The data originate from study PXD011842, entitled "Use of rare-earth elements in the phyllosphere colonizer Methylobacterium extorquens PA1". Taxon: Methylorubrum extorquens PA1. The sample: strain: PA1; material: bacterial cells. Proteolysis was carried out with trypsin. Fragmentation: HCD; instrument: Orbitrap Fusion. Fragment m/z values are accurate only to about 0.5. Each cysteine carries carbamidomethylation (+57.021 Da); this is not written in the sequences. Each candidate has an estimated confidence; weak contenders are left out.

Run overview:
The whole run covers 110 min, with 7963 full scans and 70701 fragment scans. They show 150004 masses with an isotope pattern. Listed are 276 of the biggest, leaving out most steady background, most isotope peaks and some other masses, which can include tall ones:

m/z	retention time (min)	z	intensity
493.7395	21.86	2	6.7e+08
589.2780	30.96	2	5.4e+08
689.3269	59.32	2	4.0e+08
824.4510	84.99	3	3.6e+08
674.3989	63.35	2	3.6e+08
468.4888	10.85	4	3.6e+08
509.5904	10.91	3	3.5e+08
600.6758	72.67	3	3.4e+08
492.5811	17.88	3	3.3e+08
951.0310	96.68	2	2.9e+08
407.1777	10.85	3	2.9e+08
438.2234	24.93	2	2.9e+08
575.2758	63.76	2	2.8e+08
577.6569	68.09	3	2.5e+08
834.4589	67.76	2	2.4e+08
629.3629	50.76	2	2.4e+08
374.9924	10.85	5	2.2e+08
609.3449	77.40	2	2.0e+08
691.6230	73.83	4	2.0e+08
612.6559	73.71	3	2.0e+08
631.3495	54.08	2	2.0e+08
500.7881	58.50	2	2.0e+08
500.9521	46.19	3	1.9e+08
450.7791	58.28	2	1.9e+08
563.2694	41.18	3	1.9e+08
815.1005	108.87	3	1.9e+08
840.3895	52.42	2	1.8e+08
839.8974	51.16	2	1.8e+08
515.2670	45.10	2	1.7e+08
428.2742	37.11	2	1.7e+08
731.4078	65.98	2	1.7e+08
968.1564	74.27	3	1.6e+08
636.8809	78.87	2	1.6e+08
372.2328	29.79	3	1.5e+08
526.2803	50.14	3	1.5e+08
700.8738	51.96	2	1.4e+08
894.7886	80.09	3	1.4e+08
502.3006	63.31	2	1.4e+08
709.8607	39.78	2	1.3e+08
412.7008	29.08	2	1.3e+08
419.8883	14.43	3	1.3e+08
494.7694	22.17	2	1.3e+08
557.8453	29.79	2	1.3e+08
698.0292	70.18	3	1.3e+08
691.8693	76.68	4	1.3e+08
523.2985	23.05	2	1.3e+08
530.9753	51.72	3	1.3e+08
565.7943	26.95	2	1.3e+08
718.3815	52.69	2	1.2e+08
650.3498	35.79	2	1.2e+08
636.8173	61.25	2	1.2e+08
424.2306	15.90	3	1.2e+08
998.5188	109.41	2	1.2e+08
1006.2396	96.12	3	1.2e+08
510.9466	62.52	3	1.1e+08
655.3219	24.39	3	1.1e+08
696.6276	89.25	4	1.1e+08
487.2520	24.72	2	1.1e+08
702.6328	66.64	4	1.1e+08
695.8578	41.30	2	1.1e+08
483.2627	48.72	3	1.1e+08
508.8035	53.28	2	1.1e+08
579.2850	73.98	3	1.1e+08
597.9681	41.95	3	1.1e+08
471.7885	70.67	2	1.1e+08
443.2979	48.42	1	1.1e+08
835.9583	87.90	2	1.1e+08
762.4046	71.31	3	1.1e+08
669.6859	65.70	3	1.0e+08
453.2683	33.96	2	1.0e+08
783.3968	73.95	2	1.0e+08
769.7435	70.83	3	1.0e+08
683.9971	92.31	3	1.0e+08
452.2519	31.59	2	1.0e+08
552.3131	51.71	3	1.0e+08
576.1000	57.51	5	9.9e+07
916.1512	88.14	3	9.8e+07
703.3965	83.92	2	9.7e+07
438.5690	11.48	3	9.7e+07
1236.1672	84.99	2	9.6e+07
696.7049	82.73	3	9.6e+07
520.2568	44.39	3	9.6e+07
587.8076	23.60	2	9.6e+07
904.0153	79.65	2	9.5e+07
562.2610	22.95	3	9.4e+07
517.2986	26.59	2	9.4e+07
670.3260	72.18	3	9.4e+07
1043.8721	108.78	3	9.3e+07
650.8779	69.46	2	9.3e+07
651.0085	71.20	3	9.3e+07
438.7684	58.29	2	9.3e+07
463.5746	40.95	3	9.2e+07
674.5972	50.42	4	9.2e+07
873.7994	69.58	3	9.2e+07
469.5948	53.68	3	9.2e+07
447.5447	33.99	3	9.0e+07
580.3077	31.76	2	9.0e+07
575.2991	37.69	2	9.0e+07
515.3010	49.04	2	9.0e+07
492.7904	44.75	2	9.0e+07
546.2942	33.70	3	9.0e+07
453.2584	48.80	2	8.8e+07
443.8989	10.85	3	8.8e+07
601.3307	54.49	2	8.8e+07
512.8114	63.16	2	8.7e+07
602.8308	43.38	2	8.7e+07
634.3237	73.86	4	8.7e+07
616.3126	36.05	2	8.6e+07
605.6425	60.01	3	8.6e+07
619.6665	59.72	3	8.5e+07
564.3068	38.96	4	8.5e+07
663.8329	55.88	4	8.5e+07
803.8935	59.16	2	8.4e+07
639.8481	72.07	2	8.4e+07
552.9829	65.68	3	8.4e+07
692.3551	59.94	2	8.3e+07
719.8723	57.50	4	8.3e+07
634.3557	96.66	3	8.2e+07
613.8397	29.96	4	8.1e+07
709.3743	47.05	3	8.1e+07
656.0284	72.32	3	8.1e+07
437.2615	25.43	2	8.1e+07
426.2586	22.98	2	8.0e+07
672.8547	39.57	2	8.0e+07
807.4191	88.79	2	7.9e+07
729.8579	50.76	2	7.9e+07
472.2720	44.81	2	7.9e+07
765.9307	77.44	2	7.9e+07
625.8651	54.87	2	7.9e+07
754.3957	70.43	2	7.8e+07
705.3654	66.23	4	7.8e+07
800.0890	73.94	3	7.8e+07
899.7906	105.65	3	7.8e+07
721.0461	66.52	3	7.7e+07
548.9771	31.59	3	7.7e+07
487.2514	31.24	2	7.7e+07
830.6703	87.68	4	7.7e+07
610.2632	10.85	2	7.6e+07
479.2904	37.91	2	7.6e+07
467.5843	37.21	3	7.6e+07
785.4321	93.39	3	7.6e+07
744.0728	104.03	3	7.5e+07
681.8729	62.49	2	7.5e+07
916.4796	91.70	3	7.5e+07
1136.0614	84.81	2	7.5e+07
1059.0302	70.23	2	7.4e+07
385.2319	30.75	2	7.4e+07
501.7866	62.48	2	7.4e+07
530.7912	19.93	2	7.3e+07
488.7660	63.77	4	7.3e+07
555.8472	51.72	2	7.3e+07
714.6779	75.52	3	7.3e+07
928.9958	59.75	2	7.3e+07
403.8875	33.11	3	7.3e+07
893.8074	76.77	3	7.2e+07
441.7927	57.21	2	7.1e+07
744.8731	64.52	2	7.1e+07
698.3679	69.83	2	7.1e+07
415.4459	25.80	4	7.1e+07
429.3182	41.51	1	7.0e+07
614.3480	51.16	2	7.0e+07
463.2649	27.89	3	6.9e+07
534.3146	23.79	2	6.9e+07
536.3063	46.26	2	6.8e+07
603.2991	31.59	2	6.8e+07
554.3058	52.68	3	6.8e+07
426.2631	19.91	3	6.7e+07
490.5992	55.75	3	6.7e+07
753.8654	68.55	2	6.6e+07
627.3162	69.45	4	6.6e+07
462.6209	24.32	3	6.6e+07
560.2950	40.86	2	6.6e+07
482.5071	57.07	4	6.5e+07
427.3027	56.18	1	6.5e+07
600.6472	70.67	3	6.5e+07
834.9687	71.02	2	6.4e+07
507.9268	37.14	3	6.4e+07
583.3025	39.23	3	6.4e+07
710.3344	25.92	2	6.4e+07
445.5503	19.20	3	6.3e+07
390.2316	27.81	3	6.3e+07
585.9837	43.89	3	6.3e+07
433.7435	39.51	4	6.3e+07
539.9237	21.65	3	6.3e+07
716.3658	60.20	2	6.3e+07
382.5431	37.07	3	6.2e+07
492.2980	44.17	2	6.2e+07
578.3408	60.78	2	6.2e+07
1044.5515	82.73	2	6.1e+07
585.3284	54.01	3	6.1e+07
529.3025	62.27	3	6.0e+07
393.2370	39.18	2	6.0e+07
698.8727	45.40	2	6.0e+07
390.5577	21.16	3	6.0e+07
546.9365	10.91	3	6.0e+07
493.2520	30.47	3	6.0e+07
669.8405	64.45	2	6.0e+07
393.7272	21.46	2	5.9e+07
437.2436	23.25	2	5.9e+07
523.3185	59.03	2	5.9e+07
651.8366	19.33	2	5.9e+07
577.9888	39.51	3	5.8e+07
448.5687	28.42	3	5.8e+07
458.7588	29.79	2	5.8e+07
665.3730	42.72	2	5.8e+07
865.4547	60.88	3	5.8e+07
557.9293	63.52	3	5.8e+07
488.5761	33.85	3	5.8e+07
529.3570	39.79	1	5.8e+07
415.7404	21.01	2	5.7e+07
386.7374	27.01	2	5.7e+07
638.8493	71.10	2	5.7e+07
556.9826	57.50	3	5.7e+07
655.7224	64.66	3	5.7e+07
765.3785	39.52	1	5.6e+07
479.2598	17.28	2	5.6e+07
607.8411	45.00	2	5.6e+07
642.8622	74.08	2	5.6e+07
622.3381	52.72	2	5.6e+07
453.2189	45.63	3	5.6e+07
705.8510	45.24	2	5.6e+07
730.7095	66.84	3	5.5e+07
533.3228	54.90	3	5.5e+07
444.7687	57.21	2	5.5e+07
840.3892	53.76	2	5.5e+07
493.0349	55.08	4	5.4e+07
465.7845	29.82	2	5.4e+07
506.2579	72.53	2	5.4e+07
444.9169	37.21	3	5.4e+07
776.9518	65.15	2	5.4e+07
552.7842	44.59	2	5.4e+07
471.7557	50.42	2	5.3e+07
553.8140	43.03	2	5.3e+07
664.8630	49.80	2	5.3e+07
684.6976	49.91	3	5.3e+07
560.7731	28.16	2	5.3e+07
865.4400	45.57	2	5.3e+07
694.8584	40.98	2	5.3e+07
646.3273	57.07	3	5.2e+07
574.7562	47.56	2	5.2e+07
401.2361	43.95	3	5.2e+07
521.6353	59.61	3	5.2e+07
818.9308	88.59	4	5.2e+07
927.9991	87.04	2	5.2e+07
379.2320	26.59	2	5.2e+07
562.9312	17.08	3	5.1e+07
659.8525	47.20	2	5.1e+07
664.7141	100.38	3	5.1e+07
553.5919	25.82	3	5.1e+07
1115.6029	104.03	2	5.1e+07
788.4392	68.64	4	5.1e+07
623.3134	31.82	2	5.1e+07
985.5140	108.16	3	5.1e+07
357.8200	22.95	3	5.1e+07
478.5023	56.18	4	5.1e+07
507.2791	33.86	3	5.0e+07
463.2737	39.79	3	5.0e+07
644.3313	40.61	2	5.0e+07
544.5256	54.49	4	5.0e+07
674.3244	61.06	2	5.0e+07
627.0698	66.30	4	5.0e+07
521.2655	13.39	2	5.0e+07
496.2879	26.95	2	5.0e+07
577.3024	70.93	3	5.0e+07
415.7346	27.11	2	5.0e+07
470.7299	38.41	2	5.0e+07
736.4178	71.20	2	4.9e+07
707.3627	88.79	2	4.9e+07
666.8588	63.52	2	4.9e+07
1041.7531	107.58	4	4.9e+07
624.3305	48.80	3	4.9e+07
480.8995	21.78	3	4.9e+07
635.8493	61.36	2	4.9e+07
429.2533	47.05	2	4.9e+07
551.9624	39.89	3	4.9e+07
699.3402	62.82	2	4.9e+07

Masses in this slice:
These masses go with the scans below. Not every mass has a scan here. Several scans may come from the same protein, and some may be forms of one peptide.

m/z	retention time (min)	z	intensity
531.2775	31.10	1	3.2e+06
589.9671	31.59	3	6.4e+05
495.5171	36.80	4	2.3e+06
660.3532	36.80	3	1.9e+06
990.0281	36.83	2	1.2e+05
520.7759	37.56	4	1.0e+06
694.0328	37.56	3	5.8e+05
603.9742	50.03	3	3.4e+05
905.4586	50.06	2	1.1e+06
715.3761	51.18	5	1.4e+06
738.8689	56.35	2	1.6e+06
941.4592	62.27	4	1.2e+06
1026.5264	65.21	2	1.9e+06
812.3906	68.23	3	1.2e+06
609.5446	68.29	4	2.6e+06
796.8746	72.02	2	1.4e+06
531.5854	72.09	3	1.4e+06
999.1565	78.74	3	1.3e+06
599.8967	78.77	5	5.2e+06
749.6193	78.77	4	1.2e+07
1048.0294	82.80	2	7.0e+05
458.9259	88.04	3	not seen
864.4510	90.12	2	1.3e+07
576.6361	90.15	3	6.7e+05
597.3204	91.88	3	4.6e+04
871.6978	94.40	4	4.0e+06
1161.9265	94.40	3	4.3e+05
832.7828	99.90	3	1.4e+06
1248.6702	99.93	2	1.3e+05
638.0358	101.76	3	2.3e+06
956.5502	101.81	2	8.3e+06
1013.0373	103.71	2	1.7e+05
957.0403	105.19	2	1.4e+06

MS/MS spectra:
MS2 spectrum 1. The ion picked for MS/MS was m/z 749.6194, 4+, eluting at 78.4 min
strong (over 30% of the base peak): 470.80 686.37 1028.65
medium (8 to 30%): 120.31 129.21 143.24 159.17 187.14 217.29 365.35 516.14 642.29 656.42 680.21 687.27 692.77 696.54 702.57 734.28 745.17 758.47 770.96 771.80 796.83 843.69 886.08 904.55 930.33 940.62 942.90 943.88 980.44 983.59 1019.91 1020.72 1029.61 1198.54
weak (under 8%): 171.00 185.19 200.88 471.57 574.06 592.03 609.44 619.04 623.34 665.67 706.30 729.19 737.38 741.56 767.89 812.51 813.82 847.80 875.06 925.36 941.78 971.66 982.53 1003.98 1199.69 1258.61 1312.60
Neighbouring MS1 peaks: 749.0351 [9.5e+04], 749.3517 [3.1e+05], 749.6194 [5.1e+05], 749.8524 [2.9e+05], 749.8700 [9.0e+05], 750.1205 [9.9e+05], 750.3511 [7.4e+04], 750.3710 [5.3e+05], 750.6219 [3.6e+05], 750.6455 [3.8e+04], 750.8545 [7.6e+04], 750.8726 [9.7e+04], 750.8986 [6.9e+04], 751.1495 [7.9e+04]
Candidate peptides:
* GLDFKTEEEVVRHPTDSDPFSMLAFK - firm
Source protein: Elongation factor G (fusA, A9W4P8, Methylorubrum extorquens)
Matched peaks: 686.37 is b18+++, 1028.65 is b18++, 470.80 is y8++, 942.90 is y24+++, 940.62 is y8, 696.54 is y6, 680.21 is y12++ or b18-H2O+++, 143.24 is a2, 770.96 is b13++, 843.69 is y7, 120.31 is immonium F, 904.55 is y23+++, 365.35 is y3, 980.44 is y25+++, 702.57 is b12++, 796.83 is b21+++ or y14++, 217.29 is b4++, 129.21 is y1-H2O, 609.44 is y5, 941.78 is y8 13C, 875.06 is y15++

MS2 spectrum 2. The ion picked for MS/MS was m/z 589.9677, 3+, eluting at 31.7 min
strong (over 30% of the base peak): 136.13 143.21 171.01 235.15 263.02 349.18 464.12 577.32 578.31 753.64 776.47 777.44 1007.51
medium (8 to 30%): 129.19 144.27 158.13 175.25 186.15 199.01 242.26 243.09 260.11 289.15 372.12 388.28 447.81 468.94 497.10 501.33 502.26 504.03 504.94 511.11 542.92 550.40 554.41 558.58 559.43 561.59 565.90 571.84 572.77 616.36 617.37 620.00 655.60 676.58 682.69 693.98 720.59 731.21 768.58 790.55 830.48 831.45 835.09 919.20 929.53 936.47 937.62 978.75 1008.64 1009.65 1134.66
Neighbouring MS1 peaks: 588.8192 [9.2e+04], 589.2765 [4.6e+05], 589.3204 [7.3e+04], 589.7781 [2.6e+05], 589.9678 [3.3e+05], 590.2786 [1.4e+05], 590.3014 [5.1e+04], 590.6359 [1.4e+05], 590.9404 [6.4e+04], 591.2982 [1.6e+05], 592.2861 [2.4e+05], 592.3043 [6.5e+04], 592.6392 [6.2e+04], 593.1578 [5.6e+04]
Candidate peptides:
* VYSGKVESGANVIN[+0.9840]SSR - firm
Source protein: Elongation factor G (fusA, A9W4P8, Methylorubrum extorquens)
Matched peaks: 577.32 is y5, 235.15 is a2, 464.12 is y4, 753.64 is y15++, 578.31 is y5 13C, 263.02 is b2, 349.18 is y3, 136.13 is immonium Y, 289.15 is y5++, 676.58 is y6, 617.37 is y12++ or b6-NH3, 616.36 is b6-H2O, 175.25 is y1 or y3++, 835.09 is y16++, 790.55 is y7, 1134.66 is y11, 158.13 is y1-NH3

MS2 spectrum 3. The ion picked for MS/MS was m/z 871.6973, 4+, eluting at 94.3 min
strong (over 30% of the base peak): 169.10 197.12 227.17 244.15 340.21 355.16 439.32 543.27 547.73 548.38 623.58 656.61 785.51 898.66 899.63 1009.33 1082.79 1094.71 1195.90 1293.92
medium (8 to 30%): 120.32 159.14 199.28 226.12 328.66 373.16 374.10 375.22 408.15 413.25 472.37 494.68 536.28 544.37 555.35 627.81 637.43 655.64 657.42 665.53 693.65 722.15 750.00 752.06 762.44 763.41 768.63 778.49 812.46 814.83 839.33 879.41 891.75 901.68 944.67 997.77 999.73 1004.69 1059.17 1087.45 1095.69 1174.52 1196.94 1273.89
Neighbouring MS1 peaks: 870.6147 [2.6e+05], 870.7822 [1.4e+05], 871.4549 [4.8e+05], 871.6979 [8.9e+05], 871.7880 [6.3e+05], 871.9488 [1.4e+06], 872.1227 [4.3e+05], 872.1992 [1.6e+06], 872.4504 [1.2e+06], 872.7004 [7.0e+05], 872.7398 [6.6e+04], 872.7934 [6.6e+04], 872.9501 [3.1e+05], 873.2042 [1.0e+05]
Candidate peptides:
* TGDTLCDPKDAVILEKMEFPEPVIEIAVEPK - firm
Source protein: Elongation factor G (fusA, A9W4P8, Methylorubrum extorquens)
Matched peaks: 898.66 is y8, 1195.90 is b21++, 785.51 is y7, 1082.79 is b19++, 244.15 is y2, 1293.92 is b23++, 543.27 is y5, 227.17 is y2-NH3, 1009.33 is b18++, 899.63 is y8 13C, 1094.71 is y10, 656.61 is y6, 763.41 is b7, 472.37 is y4, 997.77 is y9, 375.22 is b4, 944.67 is b17++, 879.41 is b16++, 159.14 is b2, 544.37 is y5 13C, 814.83 is b15++, 637.43 is b12++, 722.15 is b19+++, 657.42 is y6 13C, 373.16 is y3, 1095.69 is y10 13C, 1174.52 is b11

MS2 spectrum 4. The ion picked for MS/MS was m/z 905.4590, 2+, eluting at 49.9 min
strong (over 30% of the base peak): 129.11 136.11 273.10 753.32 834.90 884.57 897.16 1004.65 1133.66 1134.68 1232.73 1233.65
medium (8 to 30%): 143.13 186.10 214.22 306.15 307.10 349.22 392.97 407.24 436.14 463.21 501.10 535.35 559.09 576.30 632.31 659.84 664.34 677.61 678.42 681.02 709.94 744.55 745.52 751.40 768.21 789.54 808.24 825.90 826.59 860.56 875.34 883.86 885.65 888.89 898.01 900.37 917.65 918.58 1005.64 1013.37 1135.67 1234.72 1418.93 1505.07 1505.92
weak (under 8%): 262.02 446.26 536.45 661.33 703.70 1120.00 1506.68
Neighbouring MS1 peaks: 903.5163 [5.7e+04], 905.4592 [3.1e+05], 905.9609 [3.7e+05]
Relative to scan 2, this peptide measures about 42.02 Da heavier. The peaks in common include that scan's y3, y15++ and y16++.
Candidate peptides:
* [+43.0058]-VYSGKVESGANVINSSR - good
Source protein: Elongation factor G (fusA, A9W4P8, Methylorubrum extorquens)
Matched peaks: 834.90 is y16++, 1133.66 is y11, 753.32 is y15++, 1134.68 is y11 13C, 1232.73 is y12, 1004.65 is y10, 136.11 is immonium Y, 917.65 is y9, 681.02 is y13++, 1005.64 is y10 13C, 306.15 is b2, 1135.67 is b11, 463.21 is y4, 1234.72 is b12, 789.54 is y7, 349.22 is y3, 918.58 is y9 13C, 143.13 is b1, 677.61 is b6, 860.56 is y8, 576.30 is y5, 446.26 is y4-NH3

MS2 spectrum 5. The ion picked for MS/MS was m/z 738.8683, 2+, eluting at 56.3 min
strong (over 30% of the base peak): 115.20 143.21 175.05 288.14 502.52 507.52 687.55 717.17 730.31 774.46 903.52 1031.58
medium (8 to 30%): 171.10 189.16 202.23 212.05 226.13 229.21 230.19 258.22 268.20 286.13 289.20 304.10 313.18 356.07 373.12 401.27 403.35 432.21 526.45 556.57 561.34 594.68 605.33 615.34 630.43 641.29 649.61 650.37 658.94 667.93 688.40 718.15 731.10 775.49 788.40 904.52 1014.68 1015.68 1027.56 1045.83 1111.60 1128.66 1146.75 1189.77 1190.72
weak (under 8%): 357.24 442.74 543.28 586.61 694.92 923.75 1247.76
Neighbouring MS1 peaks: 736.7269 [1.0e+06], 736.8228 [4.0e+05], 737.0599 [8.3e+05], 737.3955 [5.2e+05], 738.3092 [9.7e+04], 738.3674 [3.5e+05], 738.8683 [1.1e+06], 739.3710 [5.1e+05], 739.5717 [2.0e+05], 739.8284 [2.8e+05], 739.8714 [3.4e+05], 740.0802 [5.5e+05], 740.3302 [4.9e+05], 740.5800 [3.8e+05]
Candidate peptides:
* [+43.0058]-VSTDQESGQTILR - good
Source protein: Elongation factor G (fusA, A9W4P8, Methylorubrum extorquens)
Matched peaks: 774.46 is y7, 502.52 is y4, 288.14 is y2, 687.55 is y6, 730.31 is precursor-H2O++, 903.52 is y8, 175.05 is y1, 115.20 is a1, 507.52 is y9-H2O++, 143.21 is b1, 1031.58 is y9, 904.52 is y8 13C, 775.49 is y7 13C, 630.43 is y5, 1146.75 is y10, 212.05 is b2-H2O, 688.40 is y6 13C, 401.27 is y3, 230.19 is b2, 313.18 is b3-H2O, 202.23 is a2, 667.93 is y12++, 1128.66 is y10-H2O, 1247.76 is y11

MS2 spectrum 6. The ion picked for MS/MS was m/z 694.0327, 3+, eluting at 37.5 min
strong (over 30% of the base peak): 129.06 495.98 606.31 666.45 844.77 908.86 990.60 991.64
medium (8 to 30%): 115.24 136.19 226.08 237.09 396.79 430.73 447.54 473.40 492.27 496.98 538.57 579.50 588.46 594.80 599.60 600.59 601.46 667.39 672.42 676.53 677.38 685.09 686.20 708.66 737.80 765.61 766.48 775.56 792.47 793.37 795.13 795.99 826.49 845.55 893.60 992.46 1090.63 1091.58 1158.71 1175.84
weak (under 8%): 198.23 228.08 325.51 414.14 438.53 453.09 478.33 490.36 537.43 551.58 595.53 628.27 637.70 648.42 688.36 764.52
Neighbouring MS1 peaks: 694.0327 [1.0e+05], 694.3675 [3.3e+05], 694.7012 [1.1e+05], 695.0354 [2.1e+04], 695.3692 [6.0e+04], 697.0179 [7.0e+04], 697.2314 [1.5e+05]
Candidate peptides:
* TYKVDANIGQPQVAYREK - firm
Source protein: Elongation factor G (fusA, A9W4P8, Methylorubrum extorquens)
Matched peaks: 495.98 is y8++, 990.60 is y8, 606.31 is y16+++, 844.77 is y15++, 908.86 is y16++, 991.64 is y8 13C, 129.06 is y1-H2O, 666.45 is y5, 237.09 is a2, 765.61 is y6, 795.13 is y14++, 492.27 is b4 or y13+++, 766.48 is y6 13C, 447.54 is y7++, 667.39 is y5 13C, 1090.63 is b10, 737.80 is y13++, 792.47 is b7, 396.79 is b7++, 893.60 is y7, 594.80 is b11++, 136.19 is immonium Y, 588.46 is y10++, 1091.58 is b10 13C, 595.53 is y4, 648.42 is y5-H2O, 688.36 is precursor-H2O+++, 764.52 is a7

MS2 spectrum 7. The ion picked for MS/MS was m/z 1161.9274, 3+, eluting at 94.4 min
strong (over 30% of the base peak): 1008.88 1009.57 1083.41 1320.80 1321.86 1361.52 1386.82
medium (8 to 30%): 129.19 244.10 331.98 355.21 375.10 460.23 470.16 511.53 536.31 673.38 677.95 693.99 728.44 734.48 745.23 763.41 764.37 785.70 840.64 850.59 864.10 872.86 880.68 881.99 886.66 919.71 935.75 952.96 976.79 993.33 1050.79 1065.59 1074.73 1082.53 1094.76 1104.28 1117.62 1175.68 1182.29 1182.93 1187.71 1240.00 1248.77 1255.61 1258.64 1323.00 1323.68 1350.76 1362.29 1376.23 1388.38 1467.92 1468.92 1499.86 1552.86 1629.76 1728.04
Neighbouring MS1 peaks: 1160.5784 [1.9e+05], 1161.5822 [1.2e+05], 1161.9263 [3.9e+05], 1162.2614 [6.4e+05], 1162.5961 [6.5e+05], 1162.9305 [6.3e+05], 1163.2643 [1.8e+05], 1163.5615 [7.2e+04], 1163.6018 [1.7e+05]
Same neutral mass as scan 3, at another charge and at about the same time. Shared peaks include scan 3's b4, b7, b18++, b19++, y2, y7 and y10.
Candidate peptides:
* TGDTLCDPKDAVILEKMEFPEPVIEIAVEPK - good
Source protein: Elongation factor G (fusA, A9W4P8, Methylorubrum extorquens)
Matched peaks: 1320.80 is y12, 1008.88 is b18++, 1321.86 is y12 13C, 1361.52 is y24++, 1386.82 is b13, 355.21 is y3-H2O, 244.10 is y2, 1082.53 is b19++, 1728.04 is y15, 460.23 is a5, 935.75 is b17-H2O++, 919.71 is y16-H2O++, 763.41 is b7, 375.10 is b4, 129.19 is y1-H2O, 1248.77 is y22++, 880.68 is y8-H2O, 785.70 is y7, 1255.61 is b12-H2O, 470.16 is b5-H2O, 1467.92 is y13, 734.48 is y13++, 1499.86 is b14, 993.33 is y17++, 673.38 is b18+++, 1182.29 is y21-H2O++, 693.99 is b13++, 745.23 is b7-H2O, 1094.76 is y10

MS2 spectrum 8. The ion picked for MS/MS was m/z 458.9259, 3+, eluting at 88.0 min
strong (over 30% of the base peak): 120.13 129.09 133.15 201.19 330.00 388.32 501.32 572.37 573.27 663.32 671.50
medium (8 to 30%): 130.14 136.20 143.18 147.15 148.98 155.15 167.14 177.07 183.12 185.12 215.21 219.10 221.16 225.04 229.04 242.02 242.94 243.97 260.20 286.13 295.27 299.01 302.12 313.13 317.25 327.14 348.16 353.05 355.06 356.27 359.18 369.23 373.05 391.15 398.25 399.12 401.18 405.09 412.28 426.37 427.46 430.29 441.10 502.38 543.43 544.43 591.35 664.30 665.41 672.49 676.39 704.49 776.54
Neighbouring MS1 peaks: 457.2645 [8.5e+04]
Candidate peptides:
* EAFAGDIVALAGLK - firm
Source protein: Elongation factor G (fusA, A9W4P8, Methylorubrum extorquens)
Matched peaks: 572.37 is y6, 120.13 is immonium F, 201.19 is b2, 388.32 is y4, 671.50 is y7, 501.32 is y5, 129.09 is y1-H2O, 260.20 is y2, 591.35 is b6, 147.15 is y1, 317.25 is y3, 401.18 is b4-H2O, 183.12 is b2-H2O, 672.49 is y7 13C, 348.16 is b3, 502.38 is y5 13C

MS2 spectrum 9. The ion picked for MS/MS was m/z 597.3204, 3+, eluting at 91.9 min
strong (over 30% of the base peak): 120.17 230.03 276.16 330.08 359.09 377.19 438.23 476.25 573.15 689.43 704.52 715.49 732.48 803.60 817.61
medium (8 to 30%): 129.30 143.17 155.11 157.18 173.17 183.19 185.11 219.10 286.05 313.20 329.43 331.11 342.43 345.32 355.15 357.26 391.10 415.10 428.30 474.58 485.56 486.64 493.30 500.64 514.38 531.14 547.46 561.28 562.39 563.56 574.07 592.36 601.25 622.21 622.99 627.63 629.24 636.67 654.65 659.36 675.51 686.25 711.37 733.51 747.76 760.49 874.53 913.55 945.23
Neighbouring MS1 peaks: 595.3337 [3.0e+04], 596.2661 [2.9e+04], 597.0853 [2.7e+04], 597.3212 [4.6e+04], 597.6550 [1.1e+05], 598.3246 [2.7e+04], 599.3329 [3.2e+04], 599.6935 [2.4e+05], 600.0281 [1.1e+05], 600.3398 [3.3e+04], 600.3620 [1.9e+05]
Relative to scan 8, this peptide measures about 415.18 Da heavier. Moved by the same mass: that scan's y1 to 562.39 (y4 here), y2 to 675.51 (y5 here), y3 to 732.48 (y6 here), y4 to 803.60 (y7 here).
Candidate peptides:
* EAFAGDIVALAGLK[+43.0058]DTR - good
Source protein: Elongation factor G (fusA, A9W4P8, Methylorubrum extorquens)
Matched peaks: 732.48 is y6, 803.60 is y7, 704.52 is b7, 120.17 is immonium F, 276.16 is y2, 330.08 is y9+++, 476.25 is b5, 874.53 is b9, 562.39 is y4, 733.51 is y6 13C, 157.18 is y1-H2O, 675.51 is y5, 391.10 is y3, 173.17 is a2, 485.56 is b10-H2O++ or y9-H2O++, 183.19 is b2-H2O

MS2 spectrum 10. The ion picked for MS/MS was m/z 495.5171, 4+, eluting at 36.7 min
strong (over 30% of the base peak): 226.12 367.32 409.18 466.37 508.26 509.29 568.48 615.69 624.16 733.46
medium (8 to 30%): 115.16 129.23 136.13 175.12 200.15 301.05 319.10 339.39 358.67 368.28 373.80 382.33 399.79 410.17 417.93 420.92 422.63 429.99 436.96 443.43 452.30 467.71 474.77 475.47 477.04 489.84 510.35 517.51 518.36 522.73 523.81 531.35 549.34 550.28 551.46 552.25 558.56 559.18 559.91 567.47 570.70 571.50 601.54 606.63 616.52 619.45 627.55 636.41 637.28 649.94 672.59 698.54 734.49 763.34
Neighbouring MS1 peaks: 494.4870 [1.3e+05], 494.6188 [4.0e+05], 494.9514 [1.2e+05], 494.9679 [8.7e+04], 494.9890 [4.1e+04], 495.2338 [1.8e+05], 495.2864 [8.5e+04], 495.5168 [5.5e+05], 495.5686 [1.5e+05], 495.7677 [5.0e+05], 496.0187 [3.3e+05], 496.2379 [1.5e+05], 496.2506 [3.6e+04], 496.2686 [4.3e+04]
Candidate peptides:
* RTYKVDANIGQPQVAYR - firm
Source protein: Elongation factor G (fusA, A9W4P8, Methylorubrum extorquens)
Matched peaks: 508.26 is y4, 367.32 is y6++, 733.46 is y6, 409.18 is y3, 509.29 is y4 13C, 624.16 is b11++, 636.41 is y5, 531.35 is b9++ or b4-H2O, 734.49 is y6 13C, 474.77 is b8++, 559.91 is b10++, 410.17 is y3 13C, 136.13 is immonium Y, 175.12 is y1, 672.59 is b12++, 637.28 is y5 13C, 382.33 is b6++, 549.34 is b4, 417.93 is b7++, 763.34 is b6

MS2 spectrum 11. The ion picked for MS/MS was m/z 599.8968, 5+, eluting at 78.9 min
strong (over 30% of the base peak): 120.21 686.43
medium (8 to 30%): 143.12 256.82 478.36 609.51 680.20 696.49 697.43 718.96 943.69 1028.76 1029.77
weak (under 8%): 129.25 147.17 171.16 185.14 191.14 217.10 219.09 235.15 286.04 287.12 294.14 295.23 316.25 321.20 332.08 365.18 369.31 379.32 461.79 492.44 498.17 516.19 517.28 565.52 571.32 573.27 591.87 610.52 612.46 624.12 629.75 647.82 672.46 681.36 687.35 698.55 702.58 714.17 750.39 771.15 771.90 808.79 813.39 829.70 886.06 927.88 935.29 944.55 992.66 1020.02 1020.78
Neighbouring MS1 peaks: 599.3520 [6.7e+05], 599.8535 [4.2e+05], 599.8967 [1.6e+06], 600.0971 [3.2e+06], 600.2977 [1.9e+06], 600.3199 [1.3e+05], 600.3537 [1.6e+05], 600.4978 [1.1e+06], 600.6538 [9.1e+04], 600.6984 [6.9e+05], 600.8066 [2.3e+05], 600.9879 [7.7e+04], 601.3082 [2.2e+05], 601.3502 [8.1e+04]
The same neutral mass as scan 1, in a different charge state and at about the same time. Shared peaks include scan 1's b13++, b18++, b18+++, y3, y5 and y6.
Candidate peptides:
* GLDFKTEEEVVRHPTDSDPFSMLAFK - firm
Source protein: Elongation factor G (fusA, A9W4P8, Methylorubrum extorquens)
Matched peaks: 686.43 is b18+++, 120.21 is immonium F, 1028.76 is b18++, 696.49 is y6, 478.36 is y4, 143.12 is a2, 680.20 is y12++ or b18-H2O+++, 697.43 is y6 13C, 609.51 is y5, 294.14 is y2, 771.15 is b13++, 147.17 is y1, 171.16 is b2, 365.18 is y3

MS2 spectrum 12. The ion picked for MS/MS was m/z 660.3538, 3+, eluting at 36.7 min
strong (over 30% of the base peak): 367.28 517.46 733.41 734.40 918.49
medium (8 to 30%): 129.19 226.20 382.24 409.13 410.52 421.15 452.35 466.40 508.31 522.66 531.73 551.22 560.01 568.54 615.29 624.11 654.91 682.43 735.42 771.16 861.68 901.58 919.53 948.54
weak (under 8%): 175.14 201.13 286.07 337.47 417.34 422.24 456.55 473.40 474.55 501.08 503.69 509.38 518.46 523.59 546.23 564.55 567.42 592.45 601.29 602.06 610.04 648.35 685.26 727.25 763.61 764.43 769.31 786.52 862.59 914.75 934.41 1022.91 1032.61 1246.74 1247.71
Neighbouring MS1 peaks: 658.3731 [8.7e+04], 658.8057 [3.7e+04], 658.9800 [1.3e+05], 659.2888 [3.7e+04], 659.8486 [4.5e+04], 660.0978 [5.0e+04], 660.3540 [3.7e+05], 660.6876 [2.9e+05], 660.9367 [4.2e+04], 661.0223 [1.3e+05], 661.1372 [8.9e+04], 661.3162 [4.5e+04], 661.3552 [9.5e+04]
Same neutral mass as scan 10, at another charge and at about the same time. Shared peaks include that scan's b6++, b10++, b11++, y1, y3, y4, y6 and y6++.
Candidate peptides:
* RTYKVDANIGQPQVAYR - firm
Source protein: Elongation factor G (fusA, A9W4P8, Methylorubrum extorquens)
Matched peaks: 733.41 is y6, 734.40 is y6 13C, 367.28 is y6++, 918.49 is y8, 919.53 is y8 13C, 508.31 is y4, 624.11 is b11++, 615.29 is b11-NH3++ or b11-H2O++, 861.68 is y15++, 551.22 is b10-H2O++ or b10-NH3++, 531.73 is b9++, 129.19 is a1, 421.15 is b3, 560.01 is b10++, 382.24 is b6++, 948.54 is b8, 771.16 is y14-H2O++, 409.13 is y3, 1246.74 is b11, 648.35 is b5, 509.38 is y4 13C, 1247.71 is b11 13C, 175.14 is y1

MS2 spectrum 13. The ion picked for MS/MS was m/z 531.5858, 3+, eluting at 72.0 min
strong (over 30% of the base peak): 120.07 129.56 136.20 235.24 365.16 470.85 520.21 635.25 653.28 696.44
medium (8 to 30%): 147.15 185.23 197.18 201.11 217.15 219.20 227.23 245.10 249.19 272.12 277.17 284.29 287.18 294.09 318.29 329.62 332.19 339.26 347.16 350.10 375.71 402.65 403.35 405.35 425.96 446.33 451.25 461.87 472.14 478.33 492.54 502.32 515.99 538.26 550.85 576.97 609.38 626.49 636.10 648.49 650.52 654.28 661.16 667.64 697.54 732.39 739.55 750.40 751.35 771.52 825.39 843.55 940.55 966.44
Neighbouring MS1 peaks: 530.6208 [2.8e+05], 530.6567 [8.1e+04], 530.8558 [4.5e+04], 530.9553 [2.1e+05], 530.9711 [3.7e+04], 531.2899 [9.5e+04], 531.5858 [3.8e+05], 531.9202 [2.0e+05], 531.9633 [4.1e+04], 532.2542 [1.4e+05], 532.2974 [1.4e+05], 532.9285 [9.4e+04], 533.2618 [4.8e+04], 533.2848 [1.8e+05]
Compared with scan 11, this peptide measures about 1402.71 Da lighter. Shared peaks include scan 11's y1, y2, y3, y4, y5 and y6.
Candidate peptides:
* HPTDSDPFSMLAFK - firm
Source protein: Elongation factor G (fusA, A9W4P8, Methylorubrum extorquens)
Matched peaks: 696.44 is y6, 653.28 is b6, 120.07 is immonium F, 635.25 is b6-H2O, 235.24 is b2, 520.21 is b5-H2O, 470.85 is y8++, 365.16 is y3, 843.55 is y7, 697.54 is y6 13C, 636.10 is b6-H2O 13C, 375.71 is b7++, 478.33 is y4, 294.09 is y2, 940.55 is y8, 750.40 is b7, 609.38 is y5, 538.26 is b5, 147.15 is y1, 654.28 is b6 13C, 451.25 is b4, 277.17 is y2-NH3, 650.52 is b12++

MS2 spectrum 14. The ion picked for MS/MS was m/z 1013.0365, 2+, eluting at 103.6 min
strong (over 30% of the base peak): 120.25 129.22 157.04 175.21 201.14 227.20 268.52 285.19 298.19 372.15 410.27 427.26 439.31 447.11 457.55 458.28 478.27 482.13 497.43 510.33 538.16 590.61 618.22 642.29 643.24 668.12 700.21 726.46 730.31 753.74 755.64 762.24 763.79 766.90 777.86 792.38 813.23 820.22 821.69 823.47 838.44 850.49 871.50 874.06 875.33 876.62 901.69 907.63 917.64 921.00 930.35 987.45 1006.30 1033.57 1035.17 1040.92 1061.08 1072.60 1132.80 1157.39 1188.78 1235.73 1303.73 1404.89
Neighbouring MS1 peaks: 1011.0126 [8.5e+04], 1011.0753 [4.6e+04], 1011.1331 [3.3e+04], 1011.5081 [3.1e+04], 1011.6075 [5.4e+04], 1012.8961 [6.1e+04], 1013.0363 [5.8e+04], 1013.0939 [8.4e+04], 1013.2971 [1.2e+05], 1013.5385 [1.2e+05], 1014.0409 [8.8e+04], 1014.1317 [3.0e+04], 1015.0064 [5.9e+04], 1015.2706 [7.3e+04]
Candidate peptides:
* GVQPLLDAVVDYLPSPADR - good
Source protein: Elongation factor G (fusA, A9W4P8, Methylorubrum extorquens)
Matched peaks: 642.29 is y6, 1033.57 is y9, 458.28 is y4, 285.19 is b3, 157.04 is b2, 478.27 is b5-NH3, 129.22 is a2, 175.21 is y1, 1132.80 is y10

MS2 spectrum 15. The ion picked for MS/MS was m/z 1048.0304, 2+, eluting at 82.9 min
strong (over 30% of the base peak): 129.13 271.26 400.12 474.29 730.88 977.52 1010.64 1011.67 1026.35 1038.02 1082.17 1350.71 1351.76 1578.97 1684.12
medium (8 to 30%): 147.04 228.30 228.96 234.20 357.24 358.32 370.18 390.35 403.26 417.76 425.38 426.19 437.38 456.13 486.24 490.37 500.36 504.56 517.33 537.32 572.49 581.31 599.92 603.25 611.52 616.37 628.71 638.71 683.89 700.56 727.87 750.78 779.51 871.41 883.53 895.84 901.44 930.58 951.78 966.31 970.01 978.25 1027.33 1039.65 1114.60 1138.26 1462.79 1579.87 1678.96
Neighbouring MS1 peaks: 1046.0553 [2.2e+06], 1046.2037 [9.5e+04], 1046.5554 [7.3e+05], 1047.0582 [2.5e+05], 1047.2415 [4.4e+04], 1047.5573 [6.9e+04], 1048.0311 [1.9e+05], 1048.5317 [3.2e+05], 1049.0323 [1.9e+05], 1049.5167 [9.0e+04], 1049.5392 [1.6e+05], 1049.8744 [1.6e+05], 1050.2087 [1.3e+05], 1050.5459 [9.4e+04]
Candidate peptides:
* [+43.0058]-VKFVVEPNEPGAGFAFESK - tentative
* VK[+43.0058]FVVEPNEPGAGFAFESK - speculative
Same sequence; the site is what is uncertain.
Source protein: Elongation factor G (fusA, A9W4P8, Methylorubrum extorquens), if the peptide is right
Matched peaks, taking the likeliest candidate: 129.13 is y1-H2O, 1350.71 is y13, 1010.64 is y10, 1011.67 is y10 13C, 271.26 is b2, 1578.97 is y15, 234.20 is y2, 616.37 is b5, 147.04 is y1, 1579.87 is y15 13C, 1462.79 is y14-NH3, 517.33 is b4, 390.35 is a3, 500.36 is b4-NH3, 581.31 is y5

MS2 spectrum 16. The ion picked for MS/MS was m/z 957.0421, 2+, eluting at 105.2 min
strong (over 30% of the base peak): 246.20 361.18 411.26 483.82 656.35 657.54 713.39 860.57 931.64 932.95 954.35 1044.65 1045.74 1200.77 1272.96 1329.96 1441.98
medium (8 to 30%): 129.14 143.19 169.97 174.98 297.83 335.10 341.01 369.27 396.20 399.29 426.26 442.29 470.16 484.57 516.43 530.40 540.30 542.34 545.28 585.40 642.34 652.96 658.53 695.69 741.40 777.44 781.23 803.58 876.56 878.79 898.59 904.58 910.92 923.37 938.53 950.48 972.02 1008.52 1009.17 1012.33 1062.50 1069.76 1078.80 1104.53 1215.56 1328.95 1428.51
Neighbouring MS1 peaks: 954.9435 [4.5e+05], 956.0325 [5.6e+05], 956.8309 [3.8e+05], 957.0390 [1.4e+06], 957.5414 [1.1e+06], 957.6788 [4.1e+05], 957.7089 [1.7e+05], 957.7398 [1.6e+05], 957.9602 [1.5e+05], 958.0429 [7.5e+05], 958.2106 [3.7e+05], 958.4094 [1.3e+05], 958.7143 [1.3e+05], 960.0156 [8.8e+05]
Candidate peptides:
* GLN[+0.9840]SVLGAGVLAGFPVVDVK - good
Source protein: Elongation factor G (fusA, A9W4P8, Methylorubrum extorquens)
Matched peaks: 656.35 is y6, 860.57 is y8, 931.64 is y9, 246.20 is y2, 1044.65 is y10, 361.18 is y3, 657.54 is y6 13C, 1441.98 is y15, 1200.77 is y12, 713.39 is b8, 442.29 is y4-H2O, 129.14 is y1-H2O, 143.19 is a2, 585.40 is b6, 642.34 is b7, 542.34 is y5-NH3, 803.58 is y7, 1328.95 is y14

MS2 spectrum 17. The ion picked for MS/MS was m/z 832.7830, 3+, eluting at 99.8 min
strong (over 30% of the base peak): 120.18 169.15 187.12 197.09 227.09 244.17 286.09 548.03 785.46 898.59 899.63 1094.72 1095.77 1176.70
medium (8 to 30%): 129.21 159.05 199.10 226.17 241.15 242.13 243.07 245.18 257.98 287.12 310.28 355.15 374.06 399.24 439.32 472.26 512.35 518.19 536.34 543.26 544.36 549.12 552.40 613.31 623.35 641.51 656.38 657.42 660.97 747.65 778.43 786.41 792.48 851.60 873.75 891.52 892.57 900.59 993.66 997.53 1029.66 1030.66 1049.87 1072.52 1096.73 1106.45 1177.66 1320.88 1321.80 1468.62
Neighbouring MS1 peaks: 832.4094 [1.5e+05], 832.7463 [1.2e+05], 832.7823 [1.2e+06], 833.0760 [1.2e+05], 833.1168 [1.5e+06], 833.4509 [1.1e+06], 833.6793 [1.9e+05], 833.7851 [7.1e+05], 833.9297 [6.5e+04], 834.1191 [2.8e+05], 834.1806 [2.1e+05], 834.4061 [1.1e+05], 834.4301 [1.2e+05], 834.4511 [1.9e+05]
Against scan 3, the neutral mass is about 987.43 Da lighter. The peaks in common include that scan's y2, y4, y5, y6, y7, y8, y9 and y10. Shifted by that mass: that scan's b11 to 187.12 (b2 here).
Candidate peptides:
* DAVILEKMEFPEPVIEIAVEPK - firm
Source protein: Elongation factor G (fusA, A9W4P8, Methylorubrum extorquens)
Matched peaks: 548.03 is y10++, 1094.72 is y10, 286.09 is b3, 898.59 is y8, 1095.77 is y10 13C, 169.15 is b2-H2O, 899.63 is y8 13C, 1176.70 is b10, 244.17 is y2, 187.12 is b2, 785.46 is y7, 120.18 is immonium F, 399.24 is b4, 355.15 is y3-H2O, 1029.66 is b9, 543.26 is y5, 129.21 is y1-H2O, 1030.66 is b9 13C, 656.38 is y6, 1106.45 is y19++, 1320.88 is y12, 1177.66 is b10 13C, 641.51 is b6, 786.41 is y7 13C, 660.97 is y12++, 1049.87 is y18++, 997.53 is y9, 226.17 is y2-H2O, 159.05 is a2, 623.35 is b6-H2O, 472.26 is y4, 512.35 is b5

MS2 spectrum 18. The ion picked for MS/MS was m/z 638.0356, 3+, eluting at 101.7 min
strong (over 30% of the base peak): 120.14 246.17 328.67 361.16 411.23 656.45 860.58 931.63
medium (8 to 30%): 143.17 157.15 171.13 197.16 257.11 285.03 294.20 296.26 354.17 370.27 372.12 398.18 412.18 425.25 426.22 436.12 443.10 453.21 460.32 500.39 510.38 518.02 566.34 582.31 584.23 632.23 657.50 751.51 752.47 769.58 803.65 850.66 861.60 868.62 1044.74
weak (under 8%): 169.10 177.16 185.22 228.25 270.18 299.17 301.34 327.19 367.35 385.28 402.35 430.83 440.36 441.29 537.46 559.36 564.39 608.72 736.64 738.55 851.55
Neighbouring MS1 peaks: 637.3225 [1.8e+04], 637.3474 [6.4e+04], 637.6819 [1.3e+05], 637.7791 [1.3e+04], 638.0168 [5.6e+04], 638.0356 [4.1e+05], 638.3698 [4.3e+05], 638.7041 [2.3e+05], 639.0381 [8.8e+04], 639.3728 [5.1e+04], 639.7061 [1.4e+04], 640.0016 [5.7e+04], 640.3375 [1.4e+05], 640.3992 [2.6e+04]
Compared with scan 16, this peptide measures about 0.98 Da lighter. The peaks in common include scan 16's y2, y3, y6, y7, y8, y9 and y10.
Candidate peptides:
* GLNSVLGAGVLAGFPVVDVK - firm
Source protein: Elongation factor G (fusA, A9W4P8, Methylorubrum extorquens)
Matched peaks: 656.45 is y6, 860.58 is y8, 931.63 is y9, 120.14 is immonium F, 361.16 is y3, 328.67 is y6++, 246.17 is y2, 143.17 is a2 or b3++, 803.65 is y7, 1044.74 is y10, 657.50 is y6 13C, 861.60 is y8 13C, 171.13 is b2, 752.47 is b9-NH3, 285.03 is b3, 460.32 is y4, 354.17 is b4-H2O, 751.51 is b9-H2O, 868.62 is b10, 453.21 is b5-H2O, 584.23 is b6, 769.58 is b9, 518.02 is b12-H2O++, 257.11 is a3, 372.12 is b4, 566.34 is b6-H2O, 632.23 is precursor-H2O+++, 559.36 is y5, 228.25 is y2-H2O, 430.83 is y8++, 402.35 is y7++

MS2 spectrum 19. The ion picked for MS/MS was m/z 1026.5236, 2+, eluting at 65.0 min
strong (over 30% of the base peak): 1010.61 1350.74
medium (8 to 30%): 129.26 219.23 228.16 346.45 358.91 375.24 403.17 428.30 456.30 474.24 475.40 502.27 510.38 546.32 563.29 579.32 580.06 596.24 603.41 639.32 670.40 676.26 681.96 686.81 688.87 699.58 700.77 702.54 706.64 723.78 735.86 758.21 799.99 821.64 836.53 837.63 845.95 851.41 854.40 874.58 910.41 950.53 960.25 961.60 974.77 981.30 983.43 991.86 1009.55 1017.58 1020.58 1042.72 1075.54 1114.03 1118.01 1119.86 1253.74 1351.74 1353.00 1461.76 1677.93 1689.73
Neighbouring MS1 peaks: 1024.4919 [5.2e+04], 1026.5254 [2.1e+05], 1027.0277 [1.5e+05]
Candidate peptides:
* VKFVVEPNEPGAGFAFESK - firm
Source protein: Elongation factor G (fusA, A9W4P8, Methylorubrum extorquens)
Matched peaks: 1350.74 is y13, 1010.61 is y10, 375.24 is b3, 129.26 is y1-H2O, 1461.76 is y14-H2O, 1677.93 is y16, 1351.74 is y13 13C, 1042.72 is b9, 702.54 is b6, 228.16 is b2, 563.29 is y5-H2O, 510.38 is y4, 1017.58 is precursor-H2O++, 1253.74 is y12, 456.30 is b4-H2O

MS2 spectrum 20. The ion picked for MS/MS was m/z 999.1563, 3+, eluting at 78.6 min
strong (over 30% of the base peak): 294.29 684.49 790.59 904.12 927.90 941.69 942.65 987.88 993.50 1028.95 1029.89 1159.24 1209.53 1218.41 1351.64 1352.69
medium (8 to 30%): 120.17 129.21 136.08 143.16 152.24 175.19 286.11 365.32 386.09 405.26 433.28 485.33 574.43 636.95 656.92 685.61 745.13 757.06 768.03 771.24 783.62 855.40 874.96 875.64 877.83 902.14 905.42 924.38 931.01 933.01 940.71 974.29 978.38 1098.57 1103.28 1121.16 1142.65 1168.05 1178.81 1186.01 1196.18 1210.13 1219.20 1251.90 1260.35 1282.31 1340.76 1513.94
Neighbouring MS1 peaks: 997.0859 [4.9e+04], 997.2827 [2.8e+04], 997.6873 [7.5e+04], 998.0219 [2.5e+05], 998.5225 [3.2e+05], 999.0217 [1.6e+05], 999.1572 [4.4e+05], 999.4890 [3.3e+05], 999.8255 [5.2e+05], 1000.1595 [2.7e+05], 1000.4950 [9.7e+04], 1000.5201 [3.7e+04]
The same neutral mass as scan 11, at another charge and at about the same time. Shared peaks include that scan's b13++, b18++, y2 and y3.
Candidate peptides:
* GLDFKTEEEVVRHPTDSDPFSMLAFK - firm
Source protein: Elongation factor G (fusA, A9W4P8, Methylorubrum extorquens)
Matched peaks: 1028.95 is b18++, 993.50 is precursor-H2O+++, 927.90 is b16++, 1218.41 is y21++, 294.29 is y2, 1351.64 is b24++, 286.11 is b3, 940.71 is y8, 855.40 is y22+++, 143.16 is a2, 129.21 is y1-H2O, 120.17 is immonium F, 874.96 is y15++, 1103.28 is y19++, 433.28 is b4, 1168.05 is y20++, 1282.31 is y22++, 405.26 is a4, 771.24 is b13++, 1142.65 is y10, 974.29 is y17++, 924.38 is y16++, 365.32 is y3, 1340.76 is y12-H2O

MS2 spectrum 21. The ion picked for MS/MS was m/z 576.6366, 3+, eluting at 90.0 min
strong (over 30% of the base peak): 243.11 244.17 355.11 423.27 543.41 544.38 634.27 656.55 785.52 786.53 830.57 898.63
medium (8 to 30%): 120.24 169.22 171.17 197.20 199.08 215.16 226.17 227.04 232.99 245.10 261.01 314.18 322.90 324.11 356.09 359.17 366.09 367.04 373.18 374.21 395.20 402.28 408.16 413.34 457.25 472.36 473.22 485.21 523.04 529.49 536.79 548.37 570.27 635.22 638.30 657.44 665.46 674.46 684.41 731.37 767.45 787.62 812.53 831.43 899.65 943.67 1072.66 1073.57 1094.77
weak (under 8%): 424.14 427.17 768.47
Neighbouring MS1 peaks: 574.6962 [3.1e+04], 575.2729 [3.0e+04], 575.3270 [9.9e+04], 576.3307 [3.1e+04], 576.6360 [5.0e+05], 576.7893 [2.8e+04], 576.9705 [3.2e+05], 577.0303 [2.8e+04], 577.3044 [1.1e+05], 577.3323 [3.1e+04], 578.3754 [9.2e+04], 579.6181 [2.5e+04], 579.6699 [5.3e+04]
Compared with scan 17, this peptide measures about 768.44 Da lighter. Shared peaks include that scan's y2, y4, y5, y6, y7, y8 and y10. Shifted by that mass: that scan's b9 to 261.01 (b2 here), b10 to 408.16 (b3 here).
Candidate peptides:
* MEFPEPVIEIAVEPK - firm
Source protein: Elongation factor G (fusA, A9W4P8, Methylorubrum extorquens)
Matched peaks: 244.17 is y2, 656.55 is y6, 543.41 is y5, 785.52 is y7, 634.27 is b5, 830.57 is b7, 786.53 is y7 13C, 898.63 is y8, 243.11 is b2-H2O, 544.38 is y5 13C, 261.01 is b2, 472.36 is y4, 831.43 is b7 13C, 899.65 is y8 13C, 635.22 is b5 13C, 408.16 is b3, 1094.77 is y10, 657.44 is y6 13C, 120.24 is immonium F, 943.67 is b8, 373.18 is y3, 1072.66 is b9, 226.17 is y2-H2O, 731.37 is b6, 536.79 is b9++

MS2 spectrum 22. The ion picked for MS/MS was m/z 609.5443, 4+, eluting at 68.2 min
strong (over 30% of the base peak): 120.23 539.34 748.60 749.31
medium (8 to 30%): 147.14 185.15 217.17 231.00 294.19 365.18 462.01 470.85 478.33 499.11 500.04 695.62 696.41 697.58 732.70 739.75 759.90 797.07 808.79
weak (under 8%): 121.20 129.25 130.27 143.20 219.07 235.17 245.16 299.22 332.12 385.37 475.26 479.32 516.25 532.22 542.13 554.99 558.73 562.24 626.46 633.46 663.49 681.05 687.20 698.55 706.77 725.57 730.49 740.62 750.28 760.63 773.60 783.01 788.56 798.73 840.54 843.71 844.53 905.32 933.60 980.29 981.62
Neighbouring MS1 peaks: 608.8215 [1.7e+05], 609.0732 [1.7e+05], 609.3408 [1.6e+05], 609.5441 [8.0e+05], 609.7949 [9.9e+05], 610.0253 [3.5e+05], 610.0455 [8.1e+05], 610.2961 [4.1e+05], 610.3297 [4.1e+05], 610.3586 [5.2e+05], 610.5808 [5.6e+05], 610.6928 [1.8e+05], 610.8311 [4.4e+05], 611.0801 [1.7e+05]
Relative to scan 20, this peptide measures about 560.30 Da lighter. Shared peaks include that scan's y2 and y3. Moved by the same mass, divided by the ion's charge: scan 20's b18++ to 748.60 (b13++ here).
Candidate peptides:
* TEEEVVRHPTDSDPFSMLAFK - firm
Source protein: Elongation factor G (fusA, A9W4P8, Methylorubrum extorquens)
Matched peaks: 748.60 is b13++, 539.34 is b9++, 120.23 is immonium F, 797.07 is y14++ or b14++, 696.41 is y6, 147.14 is y1, 478.33 is y4, 231.00 is b2, 470.85 is y8++, 294.19 is y2, 365.18 is y3, 332.12 is a3

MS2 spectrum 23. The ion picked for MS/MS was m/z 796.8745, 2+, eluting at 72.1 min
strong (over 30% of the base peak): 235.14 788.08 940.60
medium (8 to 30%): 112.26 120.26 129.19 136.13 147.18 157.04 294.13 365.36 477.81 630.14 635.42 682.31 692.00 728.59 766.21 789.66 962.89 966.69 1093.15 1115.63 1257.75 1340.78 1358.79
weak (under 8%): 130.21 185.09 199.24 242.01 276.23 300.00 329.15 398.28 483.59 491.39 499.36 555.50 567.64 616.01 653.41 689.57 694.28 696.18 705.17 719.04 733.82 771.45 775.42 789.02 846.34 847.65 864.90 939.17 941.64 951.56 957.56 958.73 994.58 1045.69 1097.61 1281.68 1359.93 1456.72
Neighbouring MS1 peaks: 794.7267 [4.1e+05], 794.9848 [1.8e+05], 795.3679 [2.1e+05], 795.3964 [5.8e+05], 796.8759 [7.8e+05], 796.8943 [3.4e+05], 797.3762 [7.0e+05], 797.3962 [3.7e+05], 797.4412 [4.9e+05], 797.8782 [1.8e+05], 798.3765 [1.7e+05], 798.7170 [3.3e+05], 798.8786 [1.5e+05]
Same neutral mass as scan 13, at another charge and at about the same time. Shared peaks include that scan's b2, b6, y1, y2, y3 and y8.
Candidate peptides:
* HPTDSDPFSMLAFK - firm
Source protein: Elongation factor G (fusA, A9W4P8, Methylorubrum extorquens)
Matched peaks: 788.08 is precursor-H2O++, 235.14 is b2, 940.60 is y8, 635.42 is b6-H2O, 129.19 is y1-H2O, 1115.63 is b10, 294.13 is y2, 120.26 is immonium F, 1358.79 is y12, 1257.75 is y11, 1340.78 is y12-H2O, 147.18 is y1, 365.36 is y3, 728.59 is y13++, 653.41 is b6, 1097.61 is b10-H2O, 1359.93 is y12 13C, 941.64 is y8 13C, 1281.68 is b12-H2O, 276.23 is y2-H2O

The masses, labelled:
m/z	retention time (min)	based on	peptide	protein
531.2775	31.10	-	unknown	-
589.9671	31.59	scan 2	VYSGKVESGANVIN[+0.9840]SSR	fusA
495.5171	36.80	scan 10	RTYKVDANIGQPQVAYR	fusA
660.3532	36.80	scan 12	RTYKVDANIGQPQVAYR	fusA
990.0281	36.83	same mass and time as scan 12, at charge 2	RTYKVDANIGQPQVAYR	fusA
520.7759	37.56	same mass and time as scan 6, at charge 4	TYKVDANIGQPQVAYREK	fusA
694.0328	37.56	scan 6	TYKVDANIGQPQVAYREK	fusA
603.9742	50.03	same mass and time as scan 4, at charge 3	[+43.0058]-VYSGKVESGANVINSSR	fusA
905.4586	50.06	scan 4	[+43.0058]-VYSGKVESGANVINSSR	fusA
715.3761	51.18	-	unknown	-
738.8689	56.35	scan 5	[+43.0058]-VSTDQESGQTILR	fusA
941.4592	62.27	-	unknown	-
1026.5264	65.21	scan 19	VKFVVEPNEPGAGFAFESK	fusA
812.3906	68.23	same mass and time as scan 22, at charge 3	TEEEVVRHPTDSDPFSMLAFK	fusA
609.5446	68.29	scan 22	TEEEVVRHPTDSDPFSMLAFK	fusA
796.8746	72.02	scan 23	HPTDSDPFSMLAFK	fusA
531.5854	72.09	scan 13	HPTDSDPFSMLAFK	fusA
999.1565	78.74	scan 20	GLDFKTEEEVVRHPTDSDPFSMLAFK	fusA
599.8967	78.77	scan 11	GLDFKTEEEVVRHPTDSDPFSMLAFK	fusA
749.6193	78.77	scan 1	GLDFKTEEEVVRHPTDSDPFSMLAFK	fusA
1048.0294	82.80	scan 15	[+43.0058]-VKFVVEPNEPGAGFAFESK (only a guess)	fusA, if the peptide is right
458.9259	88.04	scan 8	EAFAGDIVALAGLK	fusA
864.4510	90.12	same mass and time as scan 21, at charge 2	MEFPEPVIEIAVEPK	fusA
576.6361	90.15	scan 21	MEFPEPVIEIAVEPK	fusA
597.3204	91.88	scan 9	EAFAGDIVALAGLK[+43.0058]DTR	fusA
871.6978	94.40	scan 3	TGDTLCDPKDAVILEKMEFPEPVIEIAVEPK	fusA
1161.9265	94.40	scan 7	TGDTLCDPKDAVILEKMEFPEPVIEIAVEPK	fusA
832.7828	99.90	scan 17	DAVILEKMEFPEPVIEIAVEPK	fusA
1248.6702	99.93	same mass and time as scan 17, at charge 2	DAVILEKMEFPEPVIEIAVEPK	fusA
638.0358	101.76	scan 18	GLNSVLGAGVLAGFPVVDVK	fusA
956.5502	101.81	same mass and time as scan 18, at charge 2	GLNSVLGAGVLAGFPVVDVK	fusA
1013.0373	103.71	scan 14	GVQPLLDAVVDYLPSPADR	fusA
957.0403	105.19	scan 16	GLN[+0.9840]SVLGAGVLAGFPVVDVK	fusA

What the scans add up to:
- Scans 1, 2, 3, 4, 5, 6, 7, 8, 9, 10, 11, 12, 13, 14, 16, 17, 18, 19, 20, 21, 22 and 23: 15 peptides of Elongation factor G (fusA, A9W4P8, Methylorubrum extorquens). These scans cover residues 267-285, 290-315, 330-346, 368-415, 439-451, 467-485, 509-527 and 544-563 of its 691 residues. Scan 15 may belong here too.